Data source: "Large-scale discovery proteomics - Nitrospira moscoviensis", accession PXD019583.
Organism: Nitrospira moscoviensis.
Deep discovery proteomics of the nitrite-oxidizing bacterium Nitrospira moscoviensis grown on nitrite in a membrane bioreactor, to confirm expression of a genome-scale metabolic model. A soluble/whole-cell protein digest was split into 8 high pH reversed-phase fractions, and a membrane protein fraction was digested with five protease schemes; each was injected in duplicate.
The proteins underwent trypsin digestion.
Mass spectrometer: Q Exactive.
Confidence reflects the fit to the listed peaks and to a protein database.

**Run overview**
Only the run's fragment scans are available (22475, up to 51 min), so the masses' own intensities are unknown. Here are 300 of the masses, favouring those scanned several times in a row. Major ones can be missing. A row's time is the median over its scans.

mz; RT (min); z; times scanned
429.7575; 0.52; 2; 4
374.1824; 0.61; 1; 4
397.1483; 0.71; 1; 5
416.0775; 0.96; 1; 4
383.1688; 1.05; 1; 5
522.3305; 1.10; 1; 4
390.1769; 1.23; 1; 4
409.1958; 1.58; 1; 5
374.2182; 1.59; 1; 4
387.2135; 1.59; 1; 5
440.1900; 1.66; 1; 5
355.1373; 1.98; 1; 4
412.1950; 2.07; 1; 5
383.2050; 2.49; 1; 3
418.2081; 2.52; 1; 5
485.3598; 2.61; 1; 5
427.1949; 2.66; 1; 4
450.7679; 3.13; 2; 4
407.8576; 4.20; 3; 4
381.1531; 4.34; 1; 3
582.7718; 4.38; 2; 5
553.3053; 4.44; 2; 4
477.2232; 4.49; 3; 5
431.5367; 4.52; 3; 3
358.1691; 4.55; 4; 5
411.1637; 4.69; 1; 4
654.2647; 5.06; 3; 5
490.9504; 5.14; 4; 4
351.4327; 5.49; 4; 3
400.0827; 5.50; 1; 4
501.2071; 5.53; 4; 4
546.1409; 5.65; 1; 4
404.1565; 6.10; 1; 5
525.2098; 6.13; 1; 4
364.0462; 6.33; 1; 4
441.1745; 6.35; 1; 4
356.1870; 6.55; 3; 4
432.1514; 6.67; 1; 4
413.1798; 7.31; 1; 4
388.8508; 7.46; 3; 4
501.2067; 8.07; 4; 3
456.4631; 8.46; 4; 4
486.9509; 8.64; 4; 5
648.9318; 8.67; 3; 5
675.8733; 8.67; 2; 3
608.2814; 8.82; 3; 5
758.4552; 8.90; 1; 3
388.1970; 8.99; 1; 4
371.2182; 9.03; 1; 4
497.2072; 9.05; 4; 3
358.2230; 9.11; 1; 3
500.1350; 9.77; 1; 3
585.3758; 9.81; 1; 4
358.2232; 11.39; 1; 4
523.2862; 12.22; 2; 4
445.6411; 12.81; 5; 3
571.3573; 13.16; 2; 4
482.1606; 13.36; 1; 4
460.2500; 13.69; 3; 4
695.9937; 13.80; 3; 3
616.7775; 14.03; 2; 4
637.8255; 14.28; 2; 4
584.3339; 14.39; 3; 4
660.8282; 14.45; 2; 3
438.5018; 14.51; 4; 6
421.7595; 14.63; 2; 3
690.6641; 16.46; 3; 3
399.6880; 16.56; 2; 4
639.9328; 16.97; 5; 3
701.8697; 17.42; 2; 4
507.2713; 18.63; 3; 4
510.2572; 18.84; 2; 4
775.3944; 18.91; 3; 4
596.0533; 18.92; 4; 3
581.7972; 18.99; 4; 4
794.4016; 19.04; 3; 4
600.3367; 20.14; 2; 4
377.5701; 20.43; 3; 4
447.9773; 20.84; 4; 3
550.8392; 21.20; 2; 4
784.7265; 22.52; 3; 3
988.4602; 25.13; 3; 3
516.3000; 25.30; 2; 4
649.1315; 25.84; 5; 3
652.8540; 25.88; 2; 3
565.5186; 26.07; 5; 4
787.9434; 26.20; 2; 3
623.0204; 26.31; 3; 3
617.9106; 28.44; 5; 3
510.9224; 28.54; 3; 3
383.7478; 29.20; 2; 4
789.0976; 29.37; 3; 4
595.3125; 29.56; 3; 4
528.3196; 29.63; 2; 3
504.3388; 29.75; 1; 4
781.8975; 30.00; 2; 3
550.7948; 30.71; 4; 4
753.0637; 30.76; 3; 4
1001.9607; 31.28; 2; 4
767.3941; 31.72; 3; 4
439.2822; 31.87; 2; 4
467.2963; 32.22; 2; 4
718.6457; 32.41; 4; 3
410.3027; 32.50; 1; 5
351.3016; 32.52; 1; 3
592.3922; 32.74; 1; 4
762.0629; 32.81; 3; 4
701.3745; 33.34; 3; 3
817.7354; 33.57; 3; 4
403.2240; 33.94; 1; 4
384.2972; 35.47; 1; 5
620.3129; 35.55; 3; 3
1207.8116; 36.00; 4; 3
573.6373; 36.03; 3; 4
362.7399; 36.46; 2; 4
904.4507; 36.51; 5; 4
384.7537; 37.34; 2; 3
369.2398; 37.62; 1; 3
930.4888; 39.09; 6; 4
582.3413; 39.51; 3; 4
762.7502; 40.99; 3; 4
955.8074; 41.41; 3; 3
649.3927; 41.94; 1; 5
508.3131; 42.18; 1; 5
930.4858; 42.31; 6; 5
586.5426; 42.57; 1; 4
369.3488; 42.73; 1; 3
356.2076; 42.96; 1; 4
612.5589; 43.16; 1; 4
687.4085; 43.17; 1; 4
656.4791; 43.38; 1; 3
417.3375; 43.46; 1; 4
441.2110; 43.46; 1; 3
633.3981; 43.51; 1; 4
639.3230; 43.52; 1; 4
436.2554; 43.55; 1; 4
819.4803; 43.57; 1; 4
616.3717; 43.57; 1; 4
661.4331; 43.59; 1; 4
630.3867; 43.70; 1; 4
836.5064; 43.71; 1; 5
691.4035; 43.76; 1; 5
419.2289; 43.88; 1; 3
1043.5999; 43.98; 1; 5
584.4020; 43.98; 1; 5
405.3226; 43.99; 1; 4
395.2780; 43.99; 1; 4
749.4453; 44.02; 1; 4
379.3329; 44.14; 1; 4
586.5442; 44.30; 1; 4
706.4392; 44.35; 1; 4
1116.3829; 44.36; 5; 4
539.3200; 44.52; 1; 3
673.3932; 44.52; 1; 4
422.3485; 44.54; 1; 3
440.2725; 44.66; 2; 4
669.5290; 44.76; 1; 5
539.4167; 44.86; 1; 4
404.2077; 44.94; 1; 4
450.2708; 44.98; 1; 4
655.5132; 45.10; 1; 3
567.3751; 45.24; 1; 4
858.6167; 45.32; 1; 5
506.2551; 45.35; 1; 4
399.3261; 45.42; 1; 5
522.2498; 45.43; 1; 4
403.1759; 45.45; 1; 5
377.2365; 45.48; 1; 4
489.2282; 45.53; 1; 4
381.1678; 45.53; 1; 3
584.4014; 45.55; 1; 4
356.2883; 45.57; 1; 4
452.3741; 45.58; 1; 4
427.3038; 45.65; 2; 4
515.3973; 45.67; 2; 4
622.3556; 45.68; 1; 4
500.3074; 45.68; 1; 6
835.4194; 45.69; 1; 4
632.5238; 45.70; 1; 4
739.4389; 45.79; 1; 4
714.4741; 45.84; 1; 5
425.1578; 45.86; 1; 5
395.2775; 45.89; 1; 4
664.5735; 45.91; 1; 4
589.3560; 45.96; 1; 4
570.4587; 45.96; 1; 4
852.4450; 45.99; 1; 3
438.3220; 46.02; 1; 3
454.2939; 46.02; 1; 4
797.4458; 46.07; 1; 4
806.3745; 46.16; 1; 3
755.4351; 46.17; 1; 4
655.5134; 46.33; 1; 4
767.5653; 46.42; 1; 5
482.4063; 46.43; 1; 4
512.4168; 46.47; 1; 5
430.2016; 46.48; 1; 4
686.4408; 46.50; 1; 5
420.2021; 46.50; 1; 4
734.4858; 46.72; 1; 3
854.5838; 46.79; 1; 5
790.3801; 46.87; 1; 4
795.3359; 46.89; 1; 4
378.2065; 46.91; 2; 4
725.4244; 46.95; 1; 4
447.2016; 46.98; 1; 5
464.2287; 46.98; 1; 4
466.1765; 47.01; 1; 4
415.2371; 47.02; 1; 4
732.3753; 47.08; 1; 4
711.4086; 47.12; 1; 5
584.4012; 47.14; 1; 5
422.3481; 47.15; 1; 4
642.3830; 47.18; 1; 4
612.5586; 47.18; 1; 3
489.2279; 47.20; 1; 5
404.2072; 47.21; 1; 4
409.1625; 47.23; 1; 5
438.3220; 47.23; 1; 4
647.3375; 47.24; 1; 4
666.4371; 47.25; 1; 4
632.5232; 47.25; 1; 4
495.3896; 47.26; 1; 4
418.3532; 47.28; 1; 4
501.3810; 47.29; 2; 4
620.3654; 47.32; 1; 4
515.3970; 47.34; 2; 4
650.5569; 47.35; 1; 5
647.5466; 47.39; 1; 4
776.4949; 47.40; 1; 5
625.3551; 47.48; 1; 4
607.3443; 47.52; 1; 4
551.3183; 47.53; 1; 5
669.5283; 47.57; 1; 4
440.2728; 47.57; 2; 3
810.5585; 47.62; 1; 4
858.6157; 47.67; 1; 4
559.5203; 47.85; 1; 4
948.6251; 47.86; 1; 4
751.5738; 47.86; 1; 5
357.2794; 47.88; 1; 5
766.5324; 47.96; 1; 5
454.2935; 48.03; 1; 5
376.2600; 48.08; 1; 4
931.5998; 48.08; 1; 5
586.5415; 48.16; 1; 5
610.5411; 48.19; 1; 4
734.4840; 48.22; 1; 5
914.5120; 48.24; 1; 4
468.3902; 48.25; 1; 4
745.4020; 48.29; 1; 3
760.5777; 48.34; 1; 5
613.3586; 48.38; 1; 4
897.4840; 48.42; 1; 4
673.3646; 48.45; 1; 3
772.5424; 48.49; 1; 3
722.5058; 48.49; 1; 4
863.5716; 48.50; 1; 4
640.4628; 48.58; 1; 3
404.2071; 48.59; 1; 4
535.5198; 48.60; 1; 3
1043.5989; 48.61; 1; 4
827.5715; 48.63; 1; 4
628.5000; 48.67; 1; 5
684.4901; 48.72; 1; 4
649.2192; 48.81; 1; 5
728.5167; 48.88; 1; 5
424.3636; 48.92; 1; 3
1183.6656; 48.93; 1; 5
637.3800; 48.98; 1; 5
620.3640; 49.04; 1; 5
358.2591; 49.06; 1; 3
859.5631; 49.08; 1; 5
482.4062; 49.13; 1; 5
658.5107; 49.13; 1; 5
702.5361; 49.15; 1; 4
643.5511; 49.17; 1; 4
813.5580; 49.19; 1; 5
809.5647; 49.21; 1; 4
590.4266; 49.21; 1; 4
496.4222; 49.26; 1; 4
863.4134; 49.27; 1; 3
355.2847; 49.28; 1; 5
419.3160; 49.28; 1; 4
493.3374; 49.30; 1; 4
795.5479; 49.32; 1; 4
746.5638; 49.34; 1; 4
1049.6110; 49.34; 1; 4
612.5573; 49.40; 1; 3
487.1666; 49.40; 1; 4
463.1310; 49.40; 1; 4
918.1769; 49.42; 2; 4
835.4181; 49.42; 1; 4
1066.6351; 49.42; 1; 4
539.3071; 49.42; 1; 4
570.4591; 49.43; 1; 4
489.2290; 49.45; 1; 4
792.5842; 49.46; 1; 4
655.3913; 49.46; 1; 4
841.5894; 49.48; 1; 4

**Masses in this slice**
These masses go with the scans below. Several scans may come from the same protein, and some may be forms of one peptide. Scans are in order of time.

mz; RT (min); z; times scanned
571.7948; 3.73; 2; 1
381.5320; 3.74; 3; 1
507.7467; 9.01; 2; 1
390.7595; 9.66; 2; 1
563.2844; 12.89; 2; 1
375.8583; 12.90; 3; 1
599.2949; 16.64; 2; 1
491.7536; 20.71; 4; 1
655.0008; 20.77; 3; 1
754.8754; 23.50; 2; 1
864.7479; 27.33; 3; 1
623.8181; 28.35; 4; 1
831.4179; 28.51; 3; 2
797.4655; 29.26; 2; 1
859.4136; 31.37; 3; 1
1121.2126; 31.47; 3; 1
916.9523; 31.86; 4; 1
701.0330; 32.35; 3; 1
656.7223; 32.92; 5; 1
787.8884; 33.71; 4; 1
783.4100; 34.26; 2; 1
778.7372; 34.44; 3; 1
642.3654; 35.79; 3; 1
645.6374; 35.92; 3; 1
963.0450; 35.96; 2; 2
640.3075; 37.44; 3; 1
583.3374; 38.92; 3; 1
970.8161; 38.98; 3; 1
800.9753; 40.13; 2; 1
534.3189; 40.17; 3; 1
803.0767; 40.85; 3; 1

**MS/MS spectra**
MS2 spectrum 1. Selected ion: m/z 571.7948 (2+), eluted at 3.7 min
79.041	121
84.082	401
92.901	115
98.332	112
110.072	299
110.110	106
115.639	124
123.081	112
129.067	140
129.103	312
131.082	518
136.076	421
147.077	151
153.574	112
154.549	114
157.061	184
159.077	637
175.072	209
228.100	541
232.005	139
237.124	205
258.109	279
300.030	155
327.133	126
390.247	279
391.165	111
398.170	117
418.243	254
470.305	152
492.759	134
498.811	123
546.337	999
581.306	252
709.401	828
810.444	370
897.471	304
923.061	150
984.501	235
Proposed sequence: ASSSTYGVSRK
Confidence: near certain, 99%
Protein: Putative TonB-dependent siderophore receptor (NITMOv2_3447, A0A0K2GG49)
Fragment matches:
390.25 y3 +SRK
546.34 y5 +GV
709.40 y6 +Y
810.44 y7 +T
897.47 y8 +S
984.50 y9 +S
492.76 y9^2
159.08 b2 +AS
129.10 y1-18
228.10 b3-18
131.08 a2
147.08 internal-SS-28
157.06 internal-SS-18
175.07 internal-SS
84.08 immonium K-17
136.08 immonium Y

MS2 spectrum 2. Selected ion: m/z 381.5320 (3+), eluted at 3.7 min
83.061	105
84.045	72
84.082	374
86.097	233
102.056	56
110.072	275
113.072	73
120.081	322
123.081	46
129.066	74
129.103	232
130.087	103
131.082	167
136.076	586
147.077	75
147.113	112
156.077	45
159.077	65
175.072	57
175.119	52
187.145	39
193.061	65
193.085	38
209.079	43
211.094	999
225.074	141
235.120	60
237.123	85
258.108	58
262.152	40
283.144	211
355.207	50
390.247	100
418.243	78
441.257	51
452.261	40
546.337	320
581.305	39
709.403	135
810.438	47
Same neutral mass as scan 1, in a different charge state and at about the same time. Shared peaks include scan 1's b2, y3, y5, y6 and y7.
Proposed sequence: ASSSTYGVSRK
Confidence: near certain, 99%
Protein: Putative TonB-dependent siderophore receptor (NITMOv2_3447, A0A0K2GG49)
Fragment matches:
147.11 y1 +K
390.25 y3 +SR
546.34 y5 +GV
709.40 y6 +Y
355.21 y6^2
810.44 y7 +T
159.08 b2 +AS
129.10 y1-18
130.09 y1-17
131.08 a2
84.08 immonium K-17
136.08 immonium Y

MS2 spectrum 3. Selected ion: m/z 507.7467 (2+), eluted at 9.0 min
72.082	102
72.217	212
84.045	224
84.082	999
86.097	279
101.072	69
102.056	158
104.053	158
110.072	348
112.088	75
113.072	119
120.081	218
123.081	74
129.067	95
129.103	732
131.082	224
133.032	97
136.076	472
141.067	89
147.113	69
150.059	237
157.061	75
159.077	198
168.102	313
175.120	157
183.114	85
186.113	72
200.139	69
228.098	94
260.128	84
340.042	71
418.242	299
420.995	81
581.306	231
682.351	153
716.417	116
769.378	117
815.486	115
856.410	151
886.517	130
Compared with scan 2, this peptide measures about 128.10 Da lighter. Recurring here: scan 2's b2. Shifted by that mass: that scan's y5 to 418.24 (y4 here), y6 to 581.31 (y5 here), y7 to 682.35 (y6 here).
Proposed sequence: ASSSTYGVSR
Confidence: near certain, 99%
Protein: Putative TonB-dependent siderophore receptor (NITMOv2_3447, A0A0K2GG49)
Fragment matches:
175.12 y1 +R
418.24 y4 +GVS
581.31 y5 +Y
682.35 y6 +T
159.08 b2 +AS
141.07 b2-18
228.10 b3-18
131.08 a2
72.08 immonium V
112.09 immonium R-17
136.08 immonium Y

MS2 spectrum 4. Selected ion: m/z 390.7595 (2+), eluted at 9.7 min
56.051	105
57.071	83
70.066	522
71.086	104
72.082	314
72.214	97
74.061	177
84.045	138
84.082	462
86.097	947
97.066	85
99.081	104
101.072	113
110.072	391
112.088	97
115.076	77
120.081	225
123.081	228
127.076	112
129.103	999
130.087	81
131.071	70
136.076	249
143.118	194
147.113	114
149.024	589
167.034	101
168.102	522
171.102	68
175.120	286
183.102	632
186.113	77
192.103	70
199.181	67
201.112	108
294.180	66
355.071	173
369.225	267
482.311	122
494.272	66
Proposed sequence: GIKLPPR
Confidence: very likely, 90%
Protein: Pyruvate:ferredoxin oxidoreductase alpha subunit (forA, A0A0K2G835)
Fragment matches:
175.12 y1 +R
369.23 y3 +PP
482.31 y4 +L
143.12 a2
70.07 immonium P
84.08 immonium K-17
86.10 immonium L/I
112.09 immonium R-17

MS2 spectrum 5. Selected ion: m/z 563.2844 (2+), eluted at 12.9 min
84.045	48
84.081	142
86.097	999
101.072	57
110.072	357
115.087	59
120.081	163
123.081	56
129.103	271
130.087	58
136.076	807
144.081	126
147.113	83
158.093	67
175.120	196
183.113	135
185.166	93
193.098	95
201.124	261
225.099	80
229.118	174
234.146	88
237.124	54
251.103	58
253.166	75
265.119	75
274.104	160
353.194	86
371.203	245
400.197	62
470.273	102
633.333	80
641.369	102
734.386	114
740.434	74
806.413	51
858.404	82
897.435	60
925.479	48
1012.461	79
Proposed sequence: LDYTYVHSK
Confidence: near certain, 99%
Protein: Putative TonB-dependent siderophore receptor (NITMOv2_3447, A0A0K2GG49)
Fragment matches:
147.11 y1 +K
234.15 y2 +S
371.20 y3 +H
470.27 y4 +V
633.33 y5 +Y
734.39 y6 +T
897.44 y7 +Y
1012.46 y8 +D
229.12 b2 +LD
129.10 y1-18
130.09 y1-17
353.19 y3-18
201.12 a2
225.10 internal-HS
237.12 internal-YT-28
265.12 internal-YT
400.20 internal-YVH
84.08 immonium K-17
86.10 immonium L/I
110.07 immonium H
136.08 immonium Y

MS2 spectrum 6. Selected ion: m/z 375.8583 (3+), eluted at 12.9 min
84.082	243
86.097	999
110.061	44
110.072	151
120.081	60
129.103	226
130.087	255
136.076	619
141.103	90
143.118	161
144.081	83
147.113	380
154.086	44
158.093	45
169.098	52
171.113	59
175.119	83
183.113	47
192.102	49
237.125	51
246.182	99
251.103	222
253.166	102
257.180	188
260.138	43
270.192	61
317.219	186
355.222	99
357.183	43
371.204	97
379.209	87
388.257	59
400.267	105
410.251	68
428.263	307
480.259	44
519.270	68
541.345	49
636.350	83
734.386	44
Same neutral mass as scan 5, in a different charge state and at about the same time. Shared peaks include scan 5's y1, y3 and y6.
Proposed sequence: LDYTYVHSK
Confidence: very likely, 90%
Protein: Putative TonB-dependent siderophore receptor (NITMOv2_3447, A0A0K2GG49)
Fragment matches:
147.11 y1 +K
371.20 y3 +HS
734.39 y6 +TYV
129.10 y1-18
130.09 y1-17
84.08 immonium K-17
86.10 immonium L/I
110.07 immonium H
136.08 immonium Y

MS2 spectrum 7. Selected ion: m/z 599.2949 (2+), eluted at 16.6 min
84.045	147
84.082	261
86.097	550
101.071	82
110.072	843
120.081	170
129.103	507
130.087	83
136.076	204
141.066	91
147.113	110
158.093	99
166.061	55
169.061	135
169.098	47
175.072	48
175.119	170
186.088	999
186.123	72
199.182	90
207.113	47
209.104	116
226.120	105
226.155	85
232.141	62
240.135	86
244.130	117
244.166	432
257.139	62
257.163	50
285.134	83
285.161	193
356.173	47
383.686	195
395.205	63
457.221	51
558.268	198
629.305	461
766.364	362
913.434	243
Proposed sequence: ANVFHAYYGR
Confidence: near certain, 99%
Protein: Putative TonB-dependent siderophore receptor (NITMOv2_3447, A0A0K2GG49)
Fragment matches:
175.12 y1 +R
232.14 y2 +G
395.21 y3 +Y
558.27 y4 +Y
629.31 y5 +A
766.36 y6 +H
383.69 y6^2
913.43 y7 +F
457.22 y7^2
186.09 b2 +AN
169.06 b2-17
158.09 a2
257.16 a3
209.10 internal-HA
257.14 internal-FH-28
285.13 internal-FH
356.17 internal-FHA
110.07 immonium H
120.08 immonium F
136.08 immonium Y

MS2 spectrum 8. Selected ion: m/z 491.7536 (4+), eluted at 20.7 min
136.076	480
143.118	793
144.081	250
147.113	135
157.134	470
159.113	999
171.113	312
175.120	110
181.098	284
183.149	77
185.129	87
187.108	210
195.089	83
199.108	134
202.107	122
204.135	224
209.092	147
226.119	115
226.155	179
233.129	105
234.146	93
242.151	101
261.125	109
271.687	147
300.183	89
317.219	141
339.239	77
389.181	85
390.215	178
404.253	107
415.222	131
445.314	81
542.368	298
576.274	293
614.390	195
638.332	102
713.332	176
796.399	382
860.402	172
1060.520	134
Proposed sequence: GIEPPTLGHSIFHGQSER isolated at M+2
Confidence: very likely, 90%
Protein: Putative TonB-dependent siderophore receptor (NITMOv2_3447, A0A0K2GG49)
Fragment matches:
175.12 y1 +R
576.27 y5
713.33 y6 +H
860.40 y7 +F
1060.52 y9 +SI
171.11 b2 +GI
143.12 a2

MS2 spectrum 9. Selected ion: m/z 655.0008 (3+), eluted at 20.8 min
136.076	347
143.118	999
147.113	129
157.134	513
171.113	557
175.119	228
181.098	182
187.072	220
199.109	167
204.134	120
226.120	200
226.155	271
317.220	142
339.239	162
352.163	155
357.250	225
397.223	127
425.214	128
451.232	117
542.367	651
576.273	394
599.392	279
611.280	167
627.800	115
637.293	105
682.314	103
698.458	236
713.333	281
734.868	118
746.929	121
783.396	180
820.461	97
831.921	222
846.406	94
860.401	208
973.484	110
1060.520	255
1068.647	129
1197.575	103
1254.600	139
Proposed sequence: GIEPPTLGHSIFHGQSER isolated at M+1
Confidence: near certain, 99%
Protein: Putative TonB-dependent siderophore receptor (NITMOv2_3447, A0A0K2GG49)
Fragment matches:
175.12 y1 +R
576.27 y5
713.33 y6 +H
860.40 y7 +F
973.48 y8 +I
1060.52 y9 +S
1197.58 y10 +H
1254.60 y11 +G
627.80 y11^2
734.87 y13^2 +TL
783.40 y14^2 +P
831.92 y15^2 +P
171.11 b2 +GI
143.12 a2
181.10 internal-PT-18
199.11 internal-PT

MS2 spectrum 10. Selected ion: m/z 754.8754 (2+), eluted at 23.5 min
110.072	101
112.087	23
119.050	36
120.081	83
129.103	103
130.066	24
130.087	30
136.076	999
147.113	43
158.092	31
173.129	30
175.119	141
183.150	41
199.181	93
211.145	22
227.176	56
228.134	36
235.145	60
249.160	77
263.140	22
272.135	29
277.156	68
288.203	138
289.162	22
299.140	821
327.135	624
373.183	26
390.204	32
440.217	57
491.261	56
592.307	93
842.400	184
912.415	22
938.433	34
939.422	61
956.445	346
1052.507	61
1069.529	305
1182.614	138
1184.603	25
Proposed sequence: YYILNSYTTTNR
Confidence: near certain, 99%
Protein: Putative TonB-dependent siderophore receptor (NITMOv2_3447, A0A0K2GG49)
Fragment matches:
175.12 y1 +R
289.16 y2 +N
491.26 y4 +TT
592.31 y5 +T
842.40 y7 +SY
956.45 y8 +N
1069.53 y9 +L
1182.61 y10 +I
327.14 b2 +YY
440.22 b3 +I
158.09 y1-17
272.14 y2-17
373.18 y3-17
938.43 y8-18
939.42 y8-17
1052.51 y9-17
299.14 a2
199.18 internal-IL-28
227.18 internal-IL
228.13 internal-LN
249.16 internal-YI-28
277.16 internal-YI
112.09 immonium R-17
136.08 immonium Y

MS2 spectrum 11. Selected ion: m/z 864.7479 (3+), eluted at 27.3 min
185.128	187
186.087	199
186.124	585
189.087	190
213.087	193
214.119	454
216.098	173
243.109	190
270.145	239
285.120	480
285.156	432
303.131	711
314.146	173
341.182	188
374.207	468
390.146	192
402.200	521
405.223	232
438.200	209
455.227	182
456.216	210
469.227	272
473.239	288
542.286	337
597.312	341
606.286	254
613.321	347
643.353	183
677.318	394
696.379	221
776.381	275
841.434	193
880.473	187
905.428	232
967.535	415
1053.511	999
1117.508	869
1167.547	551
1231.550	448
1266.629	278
Proposed sequence: STNVALSSIM(ox)GGQVNPDEVAHFM(ox)R
Confidence: very likely, 90%
Protein: Pyruvate:ferredoxin oxidoreductase alpha subunit (forA, A0A0K2G835)
Fragment matches:
469.23 y3 +FM(ox)R
606.29 y4 +H
677.32 y5 +A
776.38 y6 +V
905.43 y7 +E
1117.51 y9 +PD
1231.55 y10 +N
189.09 b2 +ST
303.13 b3 +N
402.20 b4 +V
473.24 b5 +A
405.22 y3-64
542.29 y4-64
613.32 y5-64
841.43 y7-64
1167.55 y10-64
1266.63 y11-64
285.12 b3-18
455.23 b5-18
456.22 b5-17
1053.51 b21-18^2
374.21 a4
185.13 internal-AL
186.09 internal-GQ
186.12 internal-NV-28
213.09 internal-PD
214.12 internal-NV
216.10 internal-TN
243.11 internal-GGQ
285.16 internal-NVA
390.15 internal-M(ox)GGQ

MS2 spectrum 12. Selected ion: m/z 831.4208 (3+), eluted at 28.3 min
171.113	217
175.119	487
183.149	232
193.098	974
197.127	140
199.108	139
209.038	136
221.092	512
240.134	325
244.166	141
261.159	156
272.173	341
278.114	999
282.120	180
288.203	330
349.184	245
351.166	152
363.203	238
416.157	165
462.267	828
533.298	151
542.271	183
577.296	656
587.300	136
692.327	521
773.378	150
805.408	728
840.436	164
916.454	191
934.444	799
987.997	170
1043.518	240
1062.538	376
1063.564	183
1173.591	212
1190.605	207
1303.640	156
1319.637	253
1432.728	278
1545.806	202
Proposed sequence: GYGLQSGHFLLEQKEIDDISSR
Confidence: near certain, 99%
Protein: Putative TonB-dependent siderophore receptor (NITMOv2_3447, A0A0K2GG49)
Fragment matches:
175.12 y1 +R
349.18 y3 +SS
462.27 y4 +I
577.30 y5 +D
692.33 y6 +D
805.41 y7 +I
934.44 y8 +E
1062.54 y9 +K
1190.61 y10 +Q
1319.64 y11 +E
1432.73 y12 +L
1545.81 y13 +L
221.09 b2 +GY
278.11 b3 +G
1173.59 b11
587.30 b11^2
916.45 y8-18
193.10 a2
171.11 internal-GL
261.16 internal-FL
282.12 internal-SGH

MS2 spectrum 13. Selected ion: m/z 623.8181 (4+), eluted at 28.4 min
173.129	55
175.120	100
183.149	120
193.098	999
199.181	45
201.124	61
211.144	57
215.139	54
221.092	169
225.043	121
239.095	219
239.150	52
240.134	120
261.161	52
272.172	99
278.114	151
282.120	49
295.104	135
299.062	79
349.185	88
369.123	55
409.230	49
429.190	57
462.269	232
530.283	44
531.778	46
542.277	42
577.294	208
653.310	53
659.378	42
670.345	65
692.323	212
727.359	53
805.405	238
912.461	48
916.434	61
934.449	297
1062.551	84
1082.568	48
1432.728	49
Same neutral mass as scan 12, at another charge and at about the same time. Shared peaks include scan 12's y3, y4, y5, y6, y7, y8, y9 and y12.
Proposed sequence: GYGLQSGHFLLEQKEIDDISSR
Confidence: near certain, 99%
Protein: Putative TonB-dependent siderophore receptor (NITMOv2_3447, A0A0K2GG49)
Fragment matches:
175.12 y1 +R
349.19 y3 +SS
462.27 y4 +I
577.29 y5 +D
692.32 y6 +D
805.41 y7 +I
934.45 y8 +E
1062.55 y9 +K
531.78 y9^2
1432.73 y12 +LEQ
221.09 b2 +GY
278.11 b3 +G
916.43 y8-18
193.10 a2
173.13 internal-IS-28
201.12 internal-IS
261.16 internal-FL
282.12 internal-SGH
429.19 internal-SGHF

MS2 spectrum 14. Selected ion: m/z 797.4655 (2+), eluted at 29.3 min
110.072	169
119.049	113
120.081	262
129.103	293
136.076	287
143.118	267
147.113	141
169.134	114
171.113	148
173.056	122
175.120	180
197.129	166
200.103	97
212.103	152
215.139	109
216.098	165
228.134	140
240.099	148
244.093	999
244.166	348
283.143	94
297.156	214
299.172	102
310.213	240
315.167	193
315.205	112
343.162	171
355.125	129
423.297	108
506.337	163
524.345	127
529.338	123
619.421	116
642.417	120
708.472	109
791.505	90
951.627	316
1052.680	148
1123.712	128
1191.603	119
Proposed sequence: GDAVQATPVILTLAPK
Confidence: near certain, 99%
Protein: Putative TonB-dependent siderophore receptor (NITMOv2_3447, A0A0K2GG49)
Fragment matches:
147.11 y1 +K
244.17 y2 +P
315.21 y3 +A
529.34 y5 +TL
642.42 y6 +L
951.63 y9 +PVI
1052.68 y10 +T
1123.71 y11 +A
173.06 b2 +GD
244.09 b3 +A
343.16 b4 +V
129.10 y1-18
216.10 a3
315.17 a4
299.17 internal-AVQ
310.21 internal-PVI
423.30 internal-PVIL
524.35 internal-PVILT

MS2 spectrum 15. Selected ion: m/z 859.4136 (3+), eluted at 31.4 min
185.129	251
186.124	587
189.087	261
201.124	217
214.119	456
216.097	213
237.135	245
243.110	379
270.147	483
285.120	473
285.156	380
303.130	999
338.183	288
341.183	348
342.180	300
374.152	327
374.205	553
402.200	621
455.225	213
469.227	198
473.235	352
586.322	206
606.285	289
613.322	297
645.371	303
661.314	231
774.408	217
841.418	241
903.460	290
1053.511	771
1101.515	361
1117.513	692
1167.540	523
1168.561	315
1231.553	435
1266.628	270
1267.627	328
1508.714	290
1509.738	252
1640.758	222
Against scan 11, this peptide measures about 16.00 Da lighter. The peaks in common include that scan's b2, b3, b4, b5, y3, y4, y9 and y10.
Proposed sequence: STNVALSSIMGGQVNPDEVAHFM(ox)R
Confidence: very likely, 90%
Protein: Pyruvate:ferredoxin oxidoreductase alpha subunit (forA, A0A0K2G835)
Fragment matches:
469.23 y3 +FM(ox)R
606.29 y4 +H
1117.51 y9
1231.55 y10 +N
189.09 b2 +ST
303.13 b3 +N
402.20 b4 +V
473.24 b5 +A
586.32 b6 +L
613.32 y5-64
1053.51 y9-64
1266.63 y11-64
285.12 b3-18
455.23 b5-18
1101.52 b12-17
374.21 a4
243.11 internal-GGQ
285.16 internal-NVA
342.18 internal-QVN
374.15 internal-MGGQ
1267.63 y11-64 13C

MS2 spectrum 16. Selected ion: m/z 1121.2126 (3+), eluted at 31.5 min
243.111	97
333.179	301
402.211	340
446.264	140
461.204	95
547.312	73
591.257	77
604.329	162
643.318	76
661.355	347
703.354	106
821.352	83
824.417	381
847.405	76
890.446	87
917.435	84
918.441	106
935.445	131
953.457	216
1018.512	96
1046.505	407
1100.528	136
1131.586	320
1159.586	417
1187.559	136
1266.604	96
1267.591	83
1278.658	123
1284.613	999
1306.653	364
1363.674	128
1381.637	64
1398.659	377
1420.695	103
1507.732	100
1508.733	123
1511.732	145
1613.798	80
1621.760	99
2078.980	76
Proposed sequence: SGTRPGFGSAQIFGGSNQTINPSFEYGGTIGEK
Confidence: near certain, 99%
Protein: Putative TonB-dependent siderophore receptor (NITMOv2_3447, A0A0K2GG49)
Fragment matches:
333.18 y3 +GEK
446.26 y4 +I
547.31 y5 +T
604.33 y6 +G
661.36 y7 +G
824.42 y8 +Y
953.46 y9 +E
1100.53 y10 +F
1187.56 y11 +S
1284.61 y12 +P
1398.66 y13 +N
1511.73 y14 +I
402.21 b4
703.35 b7 +PGF
847.41 b9 +GS
918.44 b10 +A
1046.51 b11 +Q
1159.59 b12 +I
1306.65 b13 +F
1363.67 b14 +G
1420.70 b15 +G
1507.73 b16 +S
1621.76 b17 +N
935.45 y9-18
1266.60 y12-18
1267.59 y12-17
1381.64 y13-17
917.44 b19-17^2
890.45 a10
1018.51 a11
1131.59 a12
1278.66 a13
243.11 internal-NQ
461.20 internal-PSFE
1508.73 b16 13C

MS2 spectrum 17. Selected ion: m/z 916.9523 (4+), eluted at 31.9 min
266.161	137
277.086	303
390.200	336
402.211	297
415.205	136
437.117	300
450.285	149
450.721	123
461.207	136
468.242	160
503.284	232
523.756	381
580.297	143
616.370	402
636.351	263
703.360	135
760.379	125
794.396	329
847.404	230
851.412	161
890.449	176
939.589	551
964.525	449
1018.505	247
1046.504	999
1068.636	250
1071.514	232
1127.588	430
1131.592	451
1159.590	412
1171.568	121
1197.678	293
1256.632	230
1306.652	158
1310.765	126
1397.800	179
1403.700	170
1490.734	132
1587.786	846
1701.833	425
Compared with scan 16, this peptide measures about 303.16 Da heavier. The peaks in common include that scan's b4, b7, b9, b11, b12 and b13. Shifted by that mass: scan 16's y3 to 636.35 (y5 here), y7 to 964.53 (y9 here), y8 to 1127.59 (y10 here), y9 to 1256.63 (y11 here), y10 to 1403.70 (y12 here).
Proposed sequence: SGTRPGFGSAQIFGGSNQTINPSFEYGGTIGEKFR
Confidence: very likely, 90%
Protein: Putative TonB-dependent siderophore receptor (NITMOv2_3447, A0A0K2GG49)
Fragment matches:
450.29 y3 +KFR
636.35 y5 +GE
964.53 y9
1127.59 y10 +Y
1256.63 y11 +E
1403.70 y12 +F
1490.73 y13 +S
1587.79 y14 +P
794.40 y14^2
1701.83 y15 +N
851.41 y15^2
402.21 b4
703.36 b7 +PGF
760.38 b8 +G
847.40 b9 +S
1046.50 b11 +AQ
523.76 b11^2
1159.59 b12 +I
580.30 b12^2
1306.65 b13 +F
1171.57 y22-17^2
415.21 b9-18^2
450.72 b10-18^2
1018.51 a11
1131.59 a12
461.21 internal-PSFE

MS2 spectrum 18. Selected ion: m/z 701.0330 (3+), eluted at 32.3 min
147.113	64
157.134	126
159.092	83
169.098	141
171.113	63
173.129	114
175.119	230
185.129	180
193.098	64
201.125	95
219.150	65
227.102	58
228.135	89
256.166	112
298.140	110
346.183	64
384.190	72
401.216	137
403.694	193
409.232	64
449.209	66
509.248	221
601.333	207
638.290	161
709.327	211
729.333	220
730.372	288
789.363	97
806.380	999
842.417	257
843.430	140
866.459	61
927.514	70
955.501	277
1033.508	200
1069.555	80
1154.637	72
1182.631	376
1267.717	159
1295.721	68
Proposed sequence: AWERADILLGGLPAEYGNR
Confidence: near certain, 99%
Protein: Putative TonB-dependent siderophore receptor (NITMOv2_3447, A0A0K2GG49)
Fragment matches:
175.12 y1 +R
346.18 y3 +GN
509.25 y4 +Y
638.29 y5 +E
709.33 y6 +A
806.38 y7 +P
403.69 y7^2
1033.51 y10 +GGL
729.33 b6
842.42 b7 +I
955.50 b8 +L
1182.63 b11 +LGG
1295.72 b12 +L
1154.64 a11
1267.72 a12
169.10 internal-PA
171.11 internal-LG
228.14 internal-LGG
298.14 internal-PAE
159.09 immonium W

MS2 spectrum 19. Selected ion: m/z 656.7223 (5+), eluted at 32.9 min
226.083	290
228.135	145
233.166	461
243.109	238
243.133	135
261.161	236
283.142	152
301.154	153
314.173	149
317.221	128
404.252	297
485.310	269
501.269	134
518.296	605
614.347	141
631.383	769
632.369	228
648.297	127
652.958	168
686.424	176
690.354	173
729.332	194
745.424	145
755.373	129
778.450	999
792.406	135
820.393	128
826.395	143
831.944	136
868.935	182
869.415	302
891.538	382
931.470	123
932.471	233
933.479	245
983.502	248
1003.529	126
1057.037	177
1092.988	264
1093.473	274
Proposed sequence: NQTFIRGDYQHDNHNNFTWLFLNSVAK
Confidence: very likely, 90%
Protein: Putative TonB-dependent siderophore receptor (NITMOv2_3447, A0A0K2GG49)
Fragment matches:
317.22 y3 +VAK
404.25 y4 +S
518.30 y5 +N
631.38 y6 +L
778.45 y7 +F
891.54 y8 +L
243.11 b2 +NQ
932.47 b8
501.27 y5-17
614.35 y6-17
226.08 b2-17
729.33 b12-18^2
1092.99 b18-18^2
1093.47 b18-17^2
228.14 internal-LN
233.17 internal-FI-28
261.16 internal-FI
283.14 internal-NSV-18
301.15 internal-NSV
933.48 b8 13C

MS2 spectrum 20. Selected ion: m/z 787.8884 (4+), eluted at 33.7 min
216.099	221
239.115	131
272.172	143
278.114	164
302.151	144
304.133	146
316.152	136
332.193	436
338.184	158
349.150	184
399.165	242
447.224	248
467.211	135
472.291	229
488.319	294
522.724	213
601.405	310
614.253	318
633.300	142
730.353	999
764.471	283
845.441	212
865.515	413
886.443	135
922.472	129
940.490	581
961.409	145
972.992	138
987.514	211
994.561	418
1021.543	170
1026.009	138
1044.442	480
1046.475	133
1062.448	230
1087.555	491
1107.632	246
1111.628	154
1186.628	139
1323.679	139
Proposed sequence: TNSSHSPSYTIYNASITHVFPLPWDGQK isolated at M+1
Confidence: very likely, 85%
Protein: Putative TonB-dependent siderophore receptor (NITMOv2_3447, A0A0K2GG49)
Fragment matches:
332.19 y3 +GQK
447.22 y4 +D
633.30 y5 +W
730.35 y6 +P
940.49 y8 +PL
1087.56 y9 +F
1186.63 y10 +V
1323.68 y11 +H
845.44 y22^3
216.10 b2 +TN
614.25 b6
961.41 b9 +PSY
1062.45 b10 +T
922.47 y8-18
1044.44 b10-18
522.72 b10-18^2
239.12 internal-TH
278.11 internal-YN
338.18 internal-THV
349.15 internal-YNA
399.17 internal-PWD

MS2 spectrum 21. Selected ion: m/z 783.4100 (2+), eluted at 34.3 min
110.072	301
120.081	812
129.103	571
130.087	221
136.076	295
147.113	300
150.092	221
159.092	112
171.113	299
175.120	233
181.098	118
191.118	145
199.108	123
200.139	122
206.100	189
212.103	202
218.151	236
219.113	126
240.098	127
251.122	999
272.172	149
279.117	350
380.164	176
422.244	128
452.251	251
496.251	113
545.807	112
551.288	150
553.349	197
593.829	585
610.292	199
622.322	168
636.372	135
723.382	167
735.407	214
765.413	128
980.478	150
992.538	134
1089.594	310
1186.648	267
Proposed sequence: MFTPPNLEAISFAK
Confidence: near certain, 99%
Protein: Putative TonB-dependent siderophore receptor (NITMOv2_3447, A0A0K2GG49)
Fragment matches:
147.11 y1 +K
218.15 y2 +A
452.25 y4 +SF
636.37 y6 +AI
765.41 y7 +E
992.54 y9 +NL
1089.59 y10 +P
1186.65 y11 +P
593.83 y11^2
279.12 b2 +MF
380.16 b3 +T
129.10 y1-18
130.09 y1-17
200.14 y2-18
251.12 a2
171.11 internal-TP-28
181.10 internal-TP-18
191.12 internal-FA-28
199.11 internal-TP
212.10 internal-PN
219.11 internal-FA
622.32 internal-PPNLEA
120.08 immonium F

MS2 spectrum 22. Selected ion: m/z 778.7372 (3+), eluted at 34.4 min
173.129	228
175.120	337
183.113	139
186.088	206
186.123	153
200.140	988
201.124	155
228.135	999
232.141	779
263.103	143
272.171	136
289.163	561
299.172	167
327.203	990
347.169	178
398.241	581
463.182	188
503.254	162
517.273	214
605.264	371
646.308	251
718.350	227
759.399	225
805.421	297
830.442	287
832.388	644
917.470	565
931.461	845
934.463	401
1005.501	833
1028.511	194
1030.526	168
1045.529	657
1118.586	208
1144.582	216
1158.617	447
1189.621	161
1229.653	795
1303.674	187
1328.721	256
Proposed sequence: TRITAFDEALANVVNINSDNR isolated at M+1
Confidence: near certain, 99%
Protein: Putative TonB-dependent siderophore receptor (NITMOv2_3447, A0A0K2GG49)
Fragment matches:
175.12 y1 +R
289.16 y2 +N
605.26 y5 +NSD
718.35 y6 +I
832.39 y7 +N
931.46 y8 +V
1030.53 y9 +V
1144.58 y10 +N
186.12 b3^2 +TRI
805.42 b7
934.46 b8 +E
1005.50 b9 +A
503.25 b9^2
1118.59 b10 +L
1189.62 b11 +A
1303.67 b12 +N
228.14 b4-17^2
186.09 internal-AN
263.10 internal-FD
299.17 internal-LAN
327.20 internal-VNI
398.24 internal-LANV
463.18 internal-AFDE

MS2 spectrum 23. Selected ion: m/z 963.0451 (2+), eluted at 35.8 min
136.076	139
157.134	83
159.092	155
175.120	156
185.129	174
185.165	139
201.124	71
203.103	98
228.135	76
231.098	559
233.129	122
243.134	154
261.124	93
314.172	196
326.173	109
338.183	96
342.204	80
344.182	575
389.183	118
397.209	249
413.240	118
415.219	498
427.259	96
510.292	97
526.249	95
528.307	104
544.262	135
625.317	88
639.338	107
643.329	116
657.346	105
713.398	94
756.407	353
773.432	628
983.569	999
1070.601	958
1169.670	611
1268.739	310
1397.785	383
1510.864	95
Proposed sequence: TELAIEVVSPLPPLQYR
Confidence: near certain, 99%
Protein: Putative TonB-dependent siderophore receptor (NITMOv2_3447, A0A0K2GG49)
Fragment matches:
175.12 y1 +R
338.18 y2 +Y
773.43 y6
983.57 y8 +PL
1070.60 y9 +S
1169.67 y10 +V
1268.74 y11 +V
1397.79 y12 +E
1510.86 y13 +I
231.10 b2 +TE
344.18 b3 +L
415.22 b4 +A
528.31 b5 +I
657.35 b6 +E
326.17 b3-18
397.21 b4-18
510.29 b5-18
639.34 b6-18
203.10 a2
157.13 internal-LA-28
185.13 internal-LA
243.13 internal-EL
314.17 internal-ELA
342.20 internal-IEV
413.24 internal-AIEV
427.26 internal-ELAI
136.08 immonium Y

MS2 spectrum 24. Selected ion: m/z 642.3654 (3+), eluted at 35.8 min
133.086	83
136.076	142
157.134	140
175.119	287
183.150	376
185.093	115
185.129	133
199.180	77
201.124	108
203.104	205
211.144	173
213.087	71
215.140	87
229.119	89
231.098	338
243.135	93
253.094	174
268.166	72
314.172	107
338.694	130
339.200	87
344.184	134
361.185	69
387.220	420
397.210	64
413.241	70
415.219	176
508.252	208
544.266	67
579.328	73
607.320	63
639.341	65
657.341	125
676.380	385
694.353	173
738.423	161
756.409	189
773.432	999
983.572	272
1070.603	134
The same neutral mass as scan 23, in a different charge state and at about the same time. The peaks in common include scan 23's b2, b3, b4, b6, y1, y6, y8 and y9.
Proposed sequence: TELAIEVVSPLPPLQYR
Confidence: near certain, 99%
Protein: Putative TonB-dependent siderophore receptor (NITMOv2_3447, A0A0K2GG49)
Fragment matches:
175.12 y1 +R
579.33 y4 +LQY
676.38 y5 +P
338.69 y5^2
773.43 y6 +P
387.22 y6^2
983.57 y8 +PL
1070.60 y9 +S
231.10 b2 +TE
344.18 b3 +L
415.22 b4 +A
657.34 b6 +IE
756.41 b7 +V
213.09 b2-18
397.21 b4-18
639.34 b6-18
203.10 a2
157.13 internal-LA-28
183.15 internal-PL-28
185.09 internal-SP
185.13 internal-LA
201.12 internal-EV-28
211.14 internal-PL
215.14 internal-EL-28
229.12 internal-EV
243.14 internal-EL
314.17 internal-ELA
413.24 internal-AIEV
136.08 immonium Y
Probably mixed in: DHSIFTFHSTLPLAETASVFGER, charge 4, m/z 641.32; its peaks: b2 253.09, y3 361.19, y4 508.25, y5 607.32, y6 694.35

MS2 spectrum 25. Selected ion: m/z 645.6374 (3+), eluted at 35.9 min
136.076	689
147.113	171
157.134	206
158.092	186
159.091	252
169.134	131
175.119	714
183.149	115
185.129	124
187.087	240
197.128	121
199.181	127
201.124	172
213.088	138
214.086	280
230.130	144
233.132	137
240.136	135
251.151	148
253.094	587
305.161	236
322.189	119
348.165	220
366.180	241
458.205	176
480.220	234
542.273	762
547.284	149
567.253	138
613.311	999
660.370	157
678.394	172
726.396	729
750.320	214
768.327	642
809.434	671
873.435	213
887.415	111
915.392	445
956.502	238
Proposed sequence: HDINSSNFFM(ox)LAGYFR
Confidence: near certain, 99%
Protein: Putative TonB-dependent siderophore receptor (NITMOv2_3447, A0A0K2GG49)
Fragment matches:
175.12 y1 +R
322.19 y2 +F
542.27 y4 +GY
613.31 y5 +A
726.40 y6 +L
873.44 y7 +M(ox)
253.09 b2 +HD
366.18 b3 +I
480.22 b4 +N
567.25 b5 +S
768.33 b7 +SN
915.39 b8 +F
458.21 b8^2
158.09 y1-17
305.16 y2-17
809.43 y7-64
956.50 y8-64
348.17 b3-18
750.32 b7-18
157.13 internal-LA-28
185.13 internal-LA
136.08 immonium Y

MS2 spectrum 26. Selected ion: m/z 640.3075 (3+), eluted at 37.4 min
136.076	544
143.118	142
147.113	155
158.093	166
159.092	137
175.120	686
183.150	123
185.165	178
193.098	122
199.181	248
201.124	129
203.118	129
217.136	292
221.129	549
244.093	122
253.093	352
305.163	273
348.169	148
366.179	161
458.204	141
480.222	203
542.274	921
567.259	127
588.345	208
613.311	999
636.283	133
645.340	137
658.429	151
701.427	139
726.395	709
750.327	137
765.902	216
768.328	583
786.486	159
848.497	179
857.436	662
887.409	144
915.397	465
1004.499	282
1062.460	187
Against scan 25, the neutral mass is about 15.99 Da lighter. Shared peaks include that scan's b5, b7, b8, b8^2, y1, y4, y5 and y6. Shifted by that mass: scan 25's y7 to 857.44.
Proposed sequence: HDINSSNFFMLAGYFR
Confidence: very likely, 90%
Protein: Putative TonB-dependent siderophore receptor (NITMOv2_3447, A0A0K2GG49)
Fragment matches:
175.12 y1 +R
542.27 y4 +GYF
613.31 y5 +A
726.40 y6 +L
857.44 y7 +M
1004.50 y8 +F
253.09 b2 +HD
366.18 b3 +I
480.22 b4 +N
567.26 b5 +S
768.33 b7 +SN
915.40 b8 +F
458.20 b8^2
1062.46 b9 +F
158.09 y1-17
305.16 y2-17
348.17 b3-18
750.33 b7-18
887.41 a8
136.08 immonium Y

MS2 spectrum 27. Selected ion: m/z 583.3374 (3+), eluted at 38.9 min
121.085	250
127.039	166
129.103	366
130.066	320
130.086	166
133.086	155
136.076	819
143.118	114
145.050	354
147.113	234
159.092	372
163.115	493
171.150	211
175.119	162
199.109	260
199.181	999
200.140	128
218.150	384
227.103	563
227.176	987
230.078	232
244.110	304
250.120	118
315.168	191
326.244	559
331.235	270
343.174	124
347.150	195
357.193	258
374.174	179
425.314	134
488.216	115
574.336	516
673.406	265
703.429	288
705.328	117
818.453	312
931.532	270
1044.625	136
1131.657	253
Proposed sequence: LIVVPEFNYVGWLAK
Confidence: very likely, 90%
Protein: Pyruvate:ferredoxin oxidoreductase alpha subunit (forA, A0A0K2G835)
Fragment matches:
147.11 y1 +K
218.15 y2 +A
331.24 y3 +L
574.34 y5 +GW
673.41 y6 +V
227.18 b2 +LI
326.24 b3 +V
425.31 b4 +V
129.10 y1-18
130.09 y1-17
200.14 y2-18
199.18 a2
199.11 internal-PE-28
227.10 internal-PE
244.11 internal-GW
357.19 internal-GWL
374.17 internal-PEF
488.22 internal-PEFN
136.08 immonium Y
159.09 immonium W

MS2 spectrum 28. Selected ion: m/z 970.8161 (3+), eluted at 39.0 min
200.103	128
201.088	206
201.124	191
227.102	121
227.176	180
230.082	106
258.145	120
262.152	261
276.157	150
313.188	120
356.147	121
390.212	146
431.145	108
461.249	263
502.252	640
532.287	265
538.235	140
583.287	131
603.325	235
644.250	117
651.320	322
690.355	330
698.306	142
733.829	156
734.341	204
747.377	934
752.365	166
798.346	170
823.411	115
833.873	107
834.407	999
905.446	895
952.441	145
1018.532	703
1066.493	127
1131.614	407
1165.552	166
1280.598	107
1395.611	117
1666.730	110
Proposed sequence: YM(ox)GGLLTAENVDDAEAIIIASGSAAAQSR
Confidence: near certain, 99%
Protein: Pyruvate:ferredoxin oxidoreductase alpha subunit (forA, A0A0K2G835)
Fragment matches:
262.15 y2 +SR
390.21 y3 +Q
461.25 y4 +A
532.29 y5 +A
603.33 y6 +A
690.36 y7 +S
747.38 y8 +G
834.41 y9 +S
905.45 y10 +A
1018.53 y11 +I
1131.61 y12 +I
538.24 b5
651.32 b6 +L
752.37 b7 +T
823.41 b8 +A
952.44 b9 +E
1066.49 b10 +N
1165.55 b11 +V
1280.60 b12 +D
1395.61 b13 +D
1666.73 b16 +AEA
200.10 internal-AQ
201.09 internal-AE
227.18 internal-LL
431.15 internal-DDAE

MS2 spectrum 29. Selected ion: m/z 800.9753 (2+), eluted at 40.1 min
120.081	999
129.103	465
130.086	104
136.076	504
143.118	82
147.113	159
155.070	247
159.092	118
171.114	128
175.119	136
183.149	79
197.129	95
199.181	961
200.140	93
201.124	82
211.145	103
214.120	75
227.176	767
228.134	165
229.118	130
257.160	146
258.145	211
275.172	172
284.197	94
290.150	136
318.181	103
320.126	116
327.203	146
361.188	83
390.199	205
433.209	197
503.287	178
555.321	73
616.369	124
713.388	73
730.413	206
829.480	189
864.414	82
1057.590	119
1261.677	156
Proposed sequence: LLLGFDIVNLLDQK
Confidence: near certain, 99%
Protein: Putative TonB-dependent siderophore receptor (NITMOv2_3447, A0A0K2GG49)
Fragment matches:
147.11 y1 +K
275.17 y2 +Q
390.20 y3 +D
503.29 y4 +L
616.37 y5 +L
730.41 y6 +N
829.48 y7 +V
1057.59 y9 +DI
1261.68 y11 +GF
227.18 b2 +LL
129.10 y1-18
130.09 y1-17
257.16 y2-18
258.15 y2-17
713.39 y6-17
199.18 a2
143.12 internal-LG-28
171.11 internal-LG
200.14 internal-NL-28
201.12 internal-DI-28
214.12 internal-VN
228.13 internal-NL
229.12 internal-DI
284.20 internal-LLG
318.18 internal-LGF
320.13 internal-GFD
327.20 internal-IVN
433.21 internal-LGFD
120.08 immonium F

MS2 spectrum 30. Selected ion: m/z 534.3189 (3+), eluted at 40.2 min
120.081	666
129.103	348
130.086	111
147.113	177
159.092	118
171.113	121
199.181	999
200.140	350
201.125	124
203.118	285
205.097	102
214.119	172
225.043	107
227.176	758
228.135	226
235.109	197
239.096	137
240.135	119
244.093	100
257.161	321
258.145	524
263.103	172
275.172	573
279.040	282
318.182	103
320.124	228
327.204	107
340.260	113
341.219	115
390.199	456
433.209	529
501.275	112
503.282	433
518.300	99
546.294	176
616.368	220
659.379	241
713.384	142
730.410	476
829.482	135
Same neutral mass as scan 29, at another charge and at about the same time. Recurring here: scan 29's b2, y1, y2, y3, y4, y5, y6 and y7.
Proposed sequence: LLLGFDIVNLLDQK
Confidence: near certain, 99%
Protein: Putative TonB-dependent siderophore receptor (NITMOv2_3447, A0A0K2GG49)
Fragment matches:
147.11 y1 +K
275.17 y2 +Q
390.20 y3 +D
503.28 y4 +L
616.37 y5 +L
730.41 y6 +N
829.48 y7 +V
227.18 b2 +LL
340.26 b3 +L
659.38 b6 +GFD
129.10 y1-18
130.09 y1-17
257.16 y2-18
258.15 y2-17
713.38 y6-17
199.18 a2
171.11 internal-LG
200.14 internal-NL-28
205.10 internal-GF
214.12 internal-VN
228.14 internal-NL
235.11 internal-FD-28
244.09 internal-DQ
263.10 internal-FD
318.18 internal-LGF
320.12 internal-GFD
327.20 internal-IVN
341.22 internal-NLL
433.21 internal-LGFD
120.08 immonium F

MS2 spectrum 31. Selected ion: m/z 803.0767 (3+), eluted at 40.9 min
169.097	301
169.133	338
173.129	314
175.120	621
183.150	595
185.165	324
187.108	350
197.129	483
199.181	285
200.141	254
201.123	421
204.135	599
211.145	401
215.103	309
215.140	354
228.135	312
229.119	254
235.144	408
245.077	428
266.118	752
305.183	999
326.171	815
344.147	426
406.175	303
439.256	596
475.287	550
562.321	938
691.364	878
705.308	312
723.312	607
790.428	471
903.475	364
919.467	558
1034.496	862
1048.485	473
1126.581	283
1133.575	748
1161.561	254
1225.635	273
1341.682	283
Proposed sequence: VYGGQSMPVELIVDEVESGLTGK
Confidence: near certain, 99%
Protein: Pyruvate:ferredoxin oxidoreductase alpha subunit (forA, A0A0K2G835)
Fragment matches:
204.14 y2 +GK
305.18 y3 +T
475.29 y5 +GL
562.32 y6 +S
691.36 y7 +E
790.43 y8 +V
919.47 y9 +E
1034.50 y10 +D
1133.58 y11 +V
723.31 b7
1048.49 b10 +PVE
1161.56 b11 +L
187.11 y2-17
201.12 y4-17^2
705.31 b7-18
235.14 a2
169.13 internal-PV-28
197.13 internal-PV
215.10 internal-VD
215.14 internal-LT
229.12 internal-VE
245.08 internal-DE
326.17 internal-PVE
344.15 internal-VDE
406.18 internal-YGGQ
439.26 internal-PVEL

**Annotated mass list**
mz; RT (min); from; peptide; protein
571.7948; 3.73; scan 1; ASSSTYGVSRK; Putative TonB-dependent siderophore receptor (A0A0K2GG49)
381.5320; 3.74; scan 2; ASSSTYGVSRK; Putative TonB-dependent siderophore receptor (A0A0K2GG49)
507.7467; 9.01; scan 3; ASSSTYGVSR; Putative TonB-dependent siderophore receptor (A0A0K2GG49)
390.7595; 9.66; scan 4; GIKLPPR; forA
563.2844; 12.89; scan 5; LDYTYVHSK; Putative TonB-dependent siderophore receptor (A0A0K2GG49)
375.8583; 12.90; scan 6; LDYTYVHSK; Putative TonB-dependent siderophore receptor (A0A0K2GG49)
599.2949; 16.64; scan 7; ANVFHAYYGR; Putative TonB-dependent siderophore receptor (A0A0K2GG49)
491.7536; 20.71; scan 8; GIEPPTLGHSIFHGQSER isolated at M+2; Putative TonB-dependent siderophore receptor (A0A0K2GG49)
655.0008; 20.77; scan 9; GIEPPTLGHSIFHGQSER isolated at M+1; Putative TonB-dependent siderophore receptor (A0A0K2GG49)
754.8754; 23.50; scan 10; YYILNSYTTTNR; Putative TonB-dependent siderophore receptor (A0A0K2GG49)
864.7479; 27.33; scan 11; STNVALSSIM(ox)GGQVNPDEVAHFM(ox)R; forA
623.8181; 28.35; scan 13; GYGLQSGHFLLEQKEIDDISSR; Putative TonB-dependent siderophore receptor (A0A0K2GG49)
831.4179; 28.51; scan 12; GYGLQSGHFLLEQKEIDDISSR; Putative TonB-dependent siderophore receptor (A0A0K2GG49)
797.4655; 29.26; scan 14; GDAVQATPVILTLAPK; Putative TonB-dependent siderophore receptor (A0A0K2GG49)
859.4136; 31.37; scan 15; STNVALSSIMGGQVNPDEVAHFM(ox)R; forA
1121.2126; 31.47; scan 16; SGTRPGFGSAQIFGGSNQTINPSFEYGGTIGEK; Putative TonB-dependent siderophore receptor (A0A0K2GG49)
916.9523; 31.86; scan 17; SGTRPGFGSAQIFGGSNQTINPSFEYGGTIGEKFR; Putative TonB-dependent siderophore receptor (A0A0K2GG49)
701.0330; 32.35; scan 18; AWERADILLGGLPAEYGNR; Putative TonB-dependent siderophore receptor (A0A0K2GG49)
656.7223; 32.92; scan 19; NQTFIRGDYQHDNHNNFTWLFLNSVAK; Putative TonB-dependent siderophore receptor (A0A0K2GG49)
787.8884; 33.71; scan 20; TNSSHSPSYTIYNASITHVFPLPWDGQK isolated at M+1; Putative TonB-dependent siderophore receptor (A0A0K2GG49)
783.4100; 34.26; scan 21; MFTPPNLEAISFAK; Putative TonB-dependent siderophore receptor (A0A0K2GG49)
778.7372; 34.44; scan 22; TRITAFDEALANVVNINSDNR isolated at M+1; Putative TonB-dependent siderophore receptor (A0A0K2GG49)
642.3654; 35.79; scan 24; TELAIEVVSPLPPLQYR; Putative TonB-dependent siderophore receptor (A0A0K2GG49)
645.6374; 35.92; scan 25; HDINSSNFFM(ox)LAGYFR; Putative TonB-dependent siderophore receptor (A0A0K2GG49)
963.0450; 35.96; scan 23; TELAIEVVSPLPPLQYR; Putative TonB-dependent siderophore receptor (A0A0K2GG49)
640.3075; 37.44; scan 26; HDINSSNFFMLAGYFR; Putative TonB-dependent siderophore receptor (A0A0K2GG49)
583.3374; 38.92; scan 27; LIVVPEFNYVGWLAK; forA
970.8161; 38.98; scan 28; YM(ox)GGLLTAENVDDAEAIIIASGSAAAQSR; forA
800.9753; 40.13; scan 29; LLLGFDIVNLLDQK; Putative TonB-dependent siderophore receptor (A0A0K2GG49)
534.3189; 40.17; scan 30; LLLGFDIVNLLDQK; Putative TonB-dependent siderophore receptor (A0A0K2GG49)
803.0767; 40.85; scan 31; VYGGQSMPVELIVDEVESGLTGK; forA

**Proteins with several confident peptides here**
- Scans 1, 2, 3, 5, 6, 7, 8, 9, 10, 12, 13, 14, 16, 17, 18, 19, 20, 21, 22, 23, 24, 25, 26, 29 and 30: 18 peptides of Putative TonB-dependent siderophore receptor (NITMOv2_3447, A0A0K2GG49). These scans cover residues 107-150, 215-233, 244-335, 388-403, 442-450, 469-489, 542-565, 667-688 and 735-776 of its 807 residues.
- Scans 4, 11, 15, 27, 28 and 31: 5 peptides of Pyruvate:ferredoxin oxidoreductase alpha subunit (forA, A0A0K2G835). These scans cover residues 232-238, 295-323, 361-375, 395-417 and 419-442 of its 444 residues.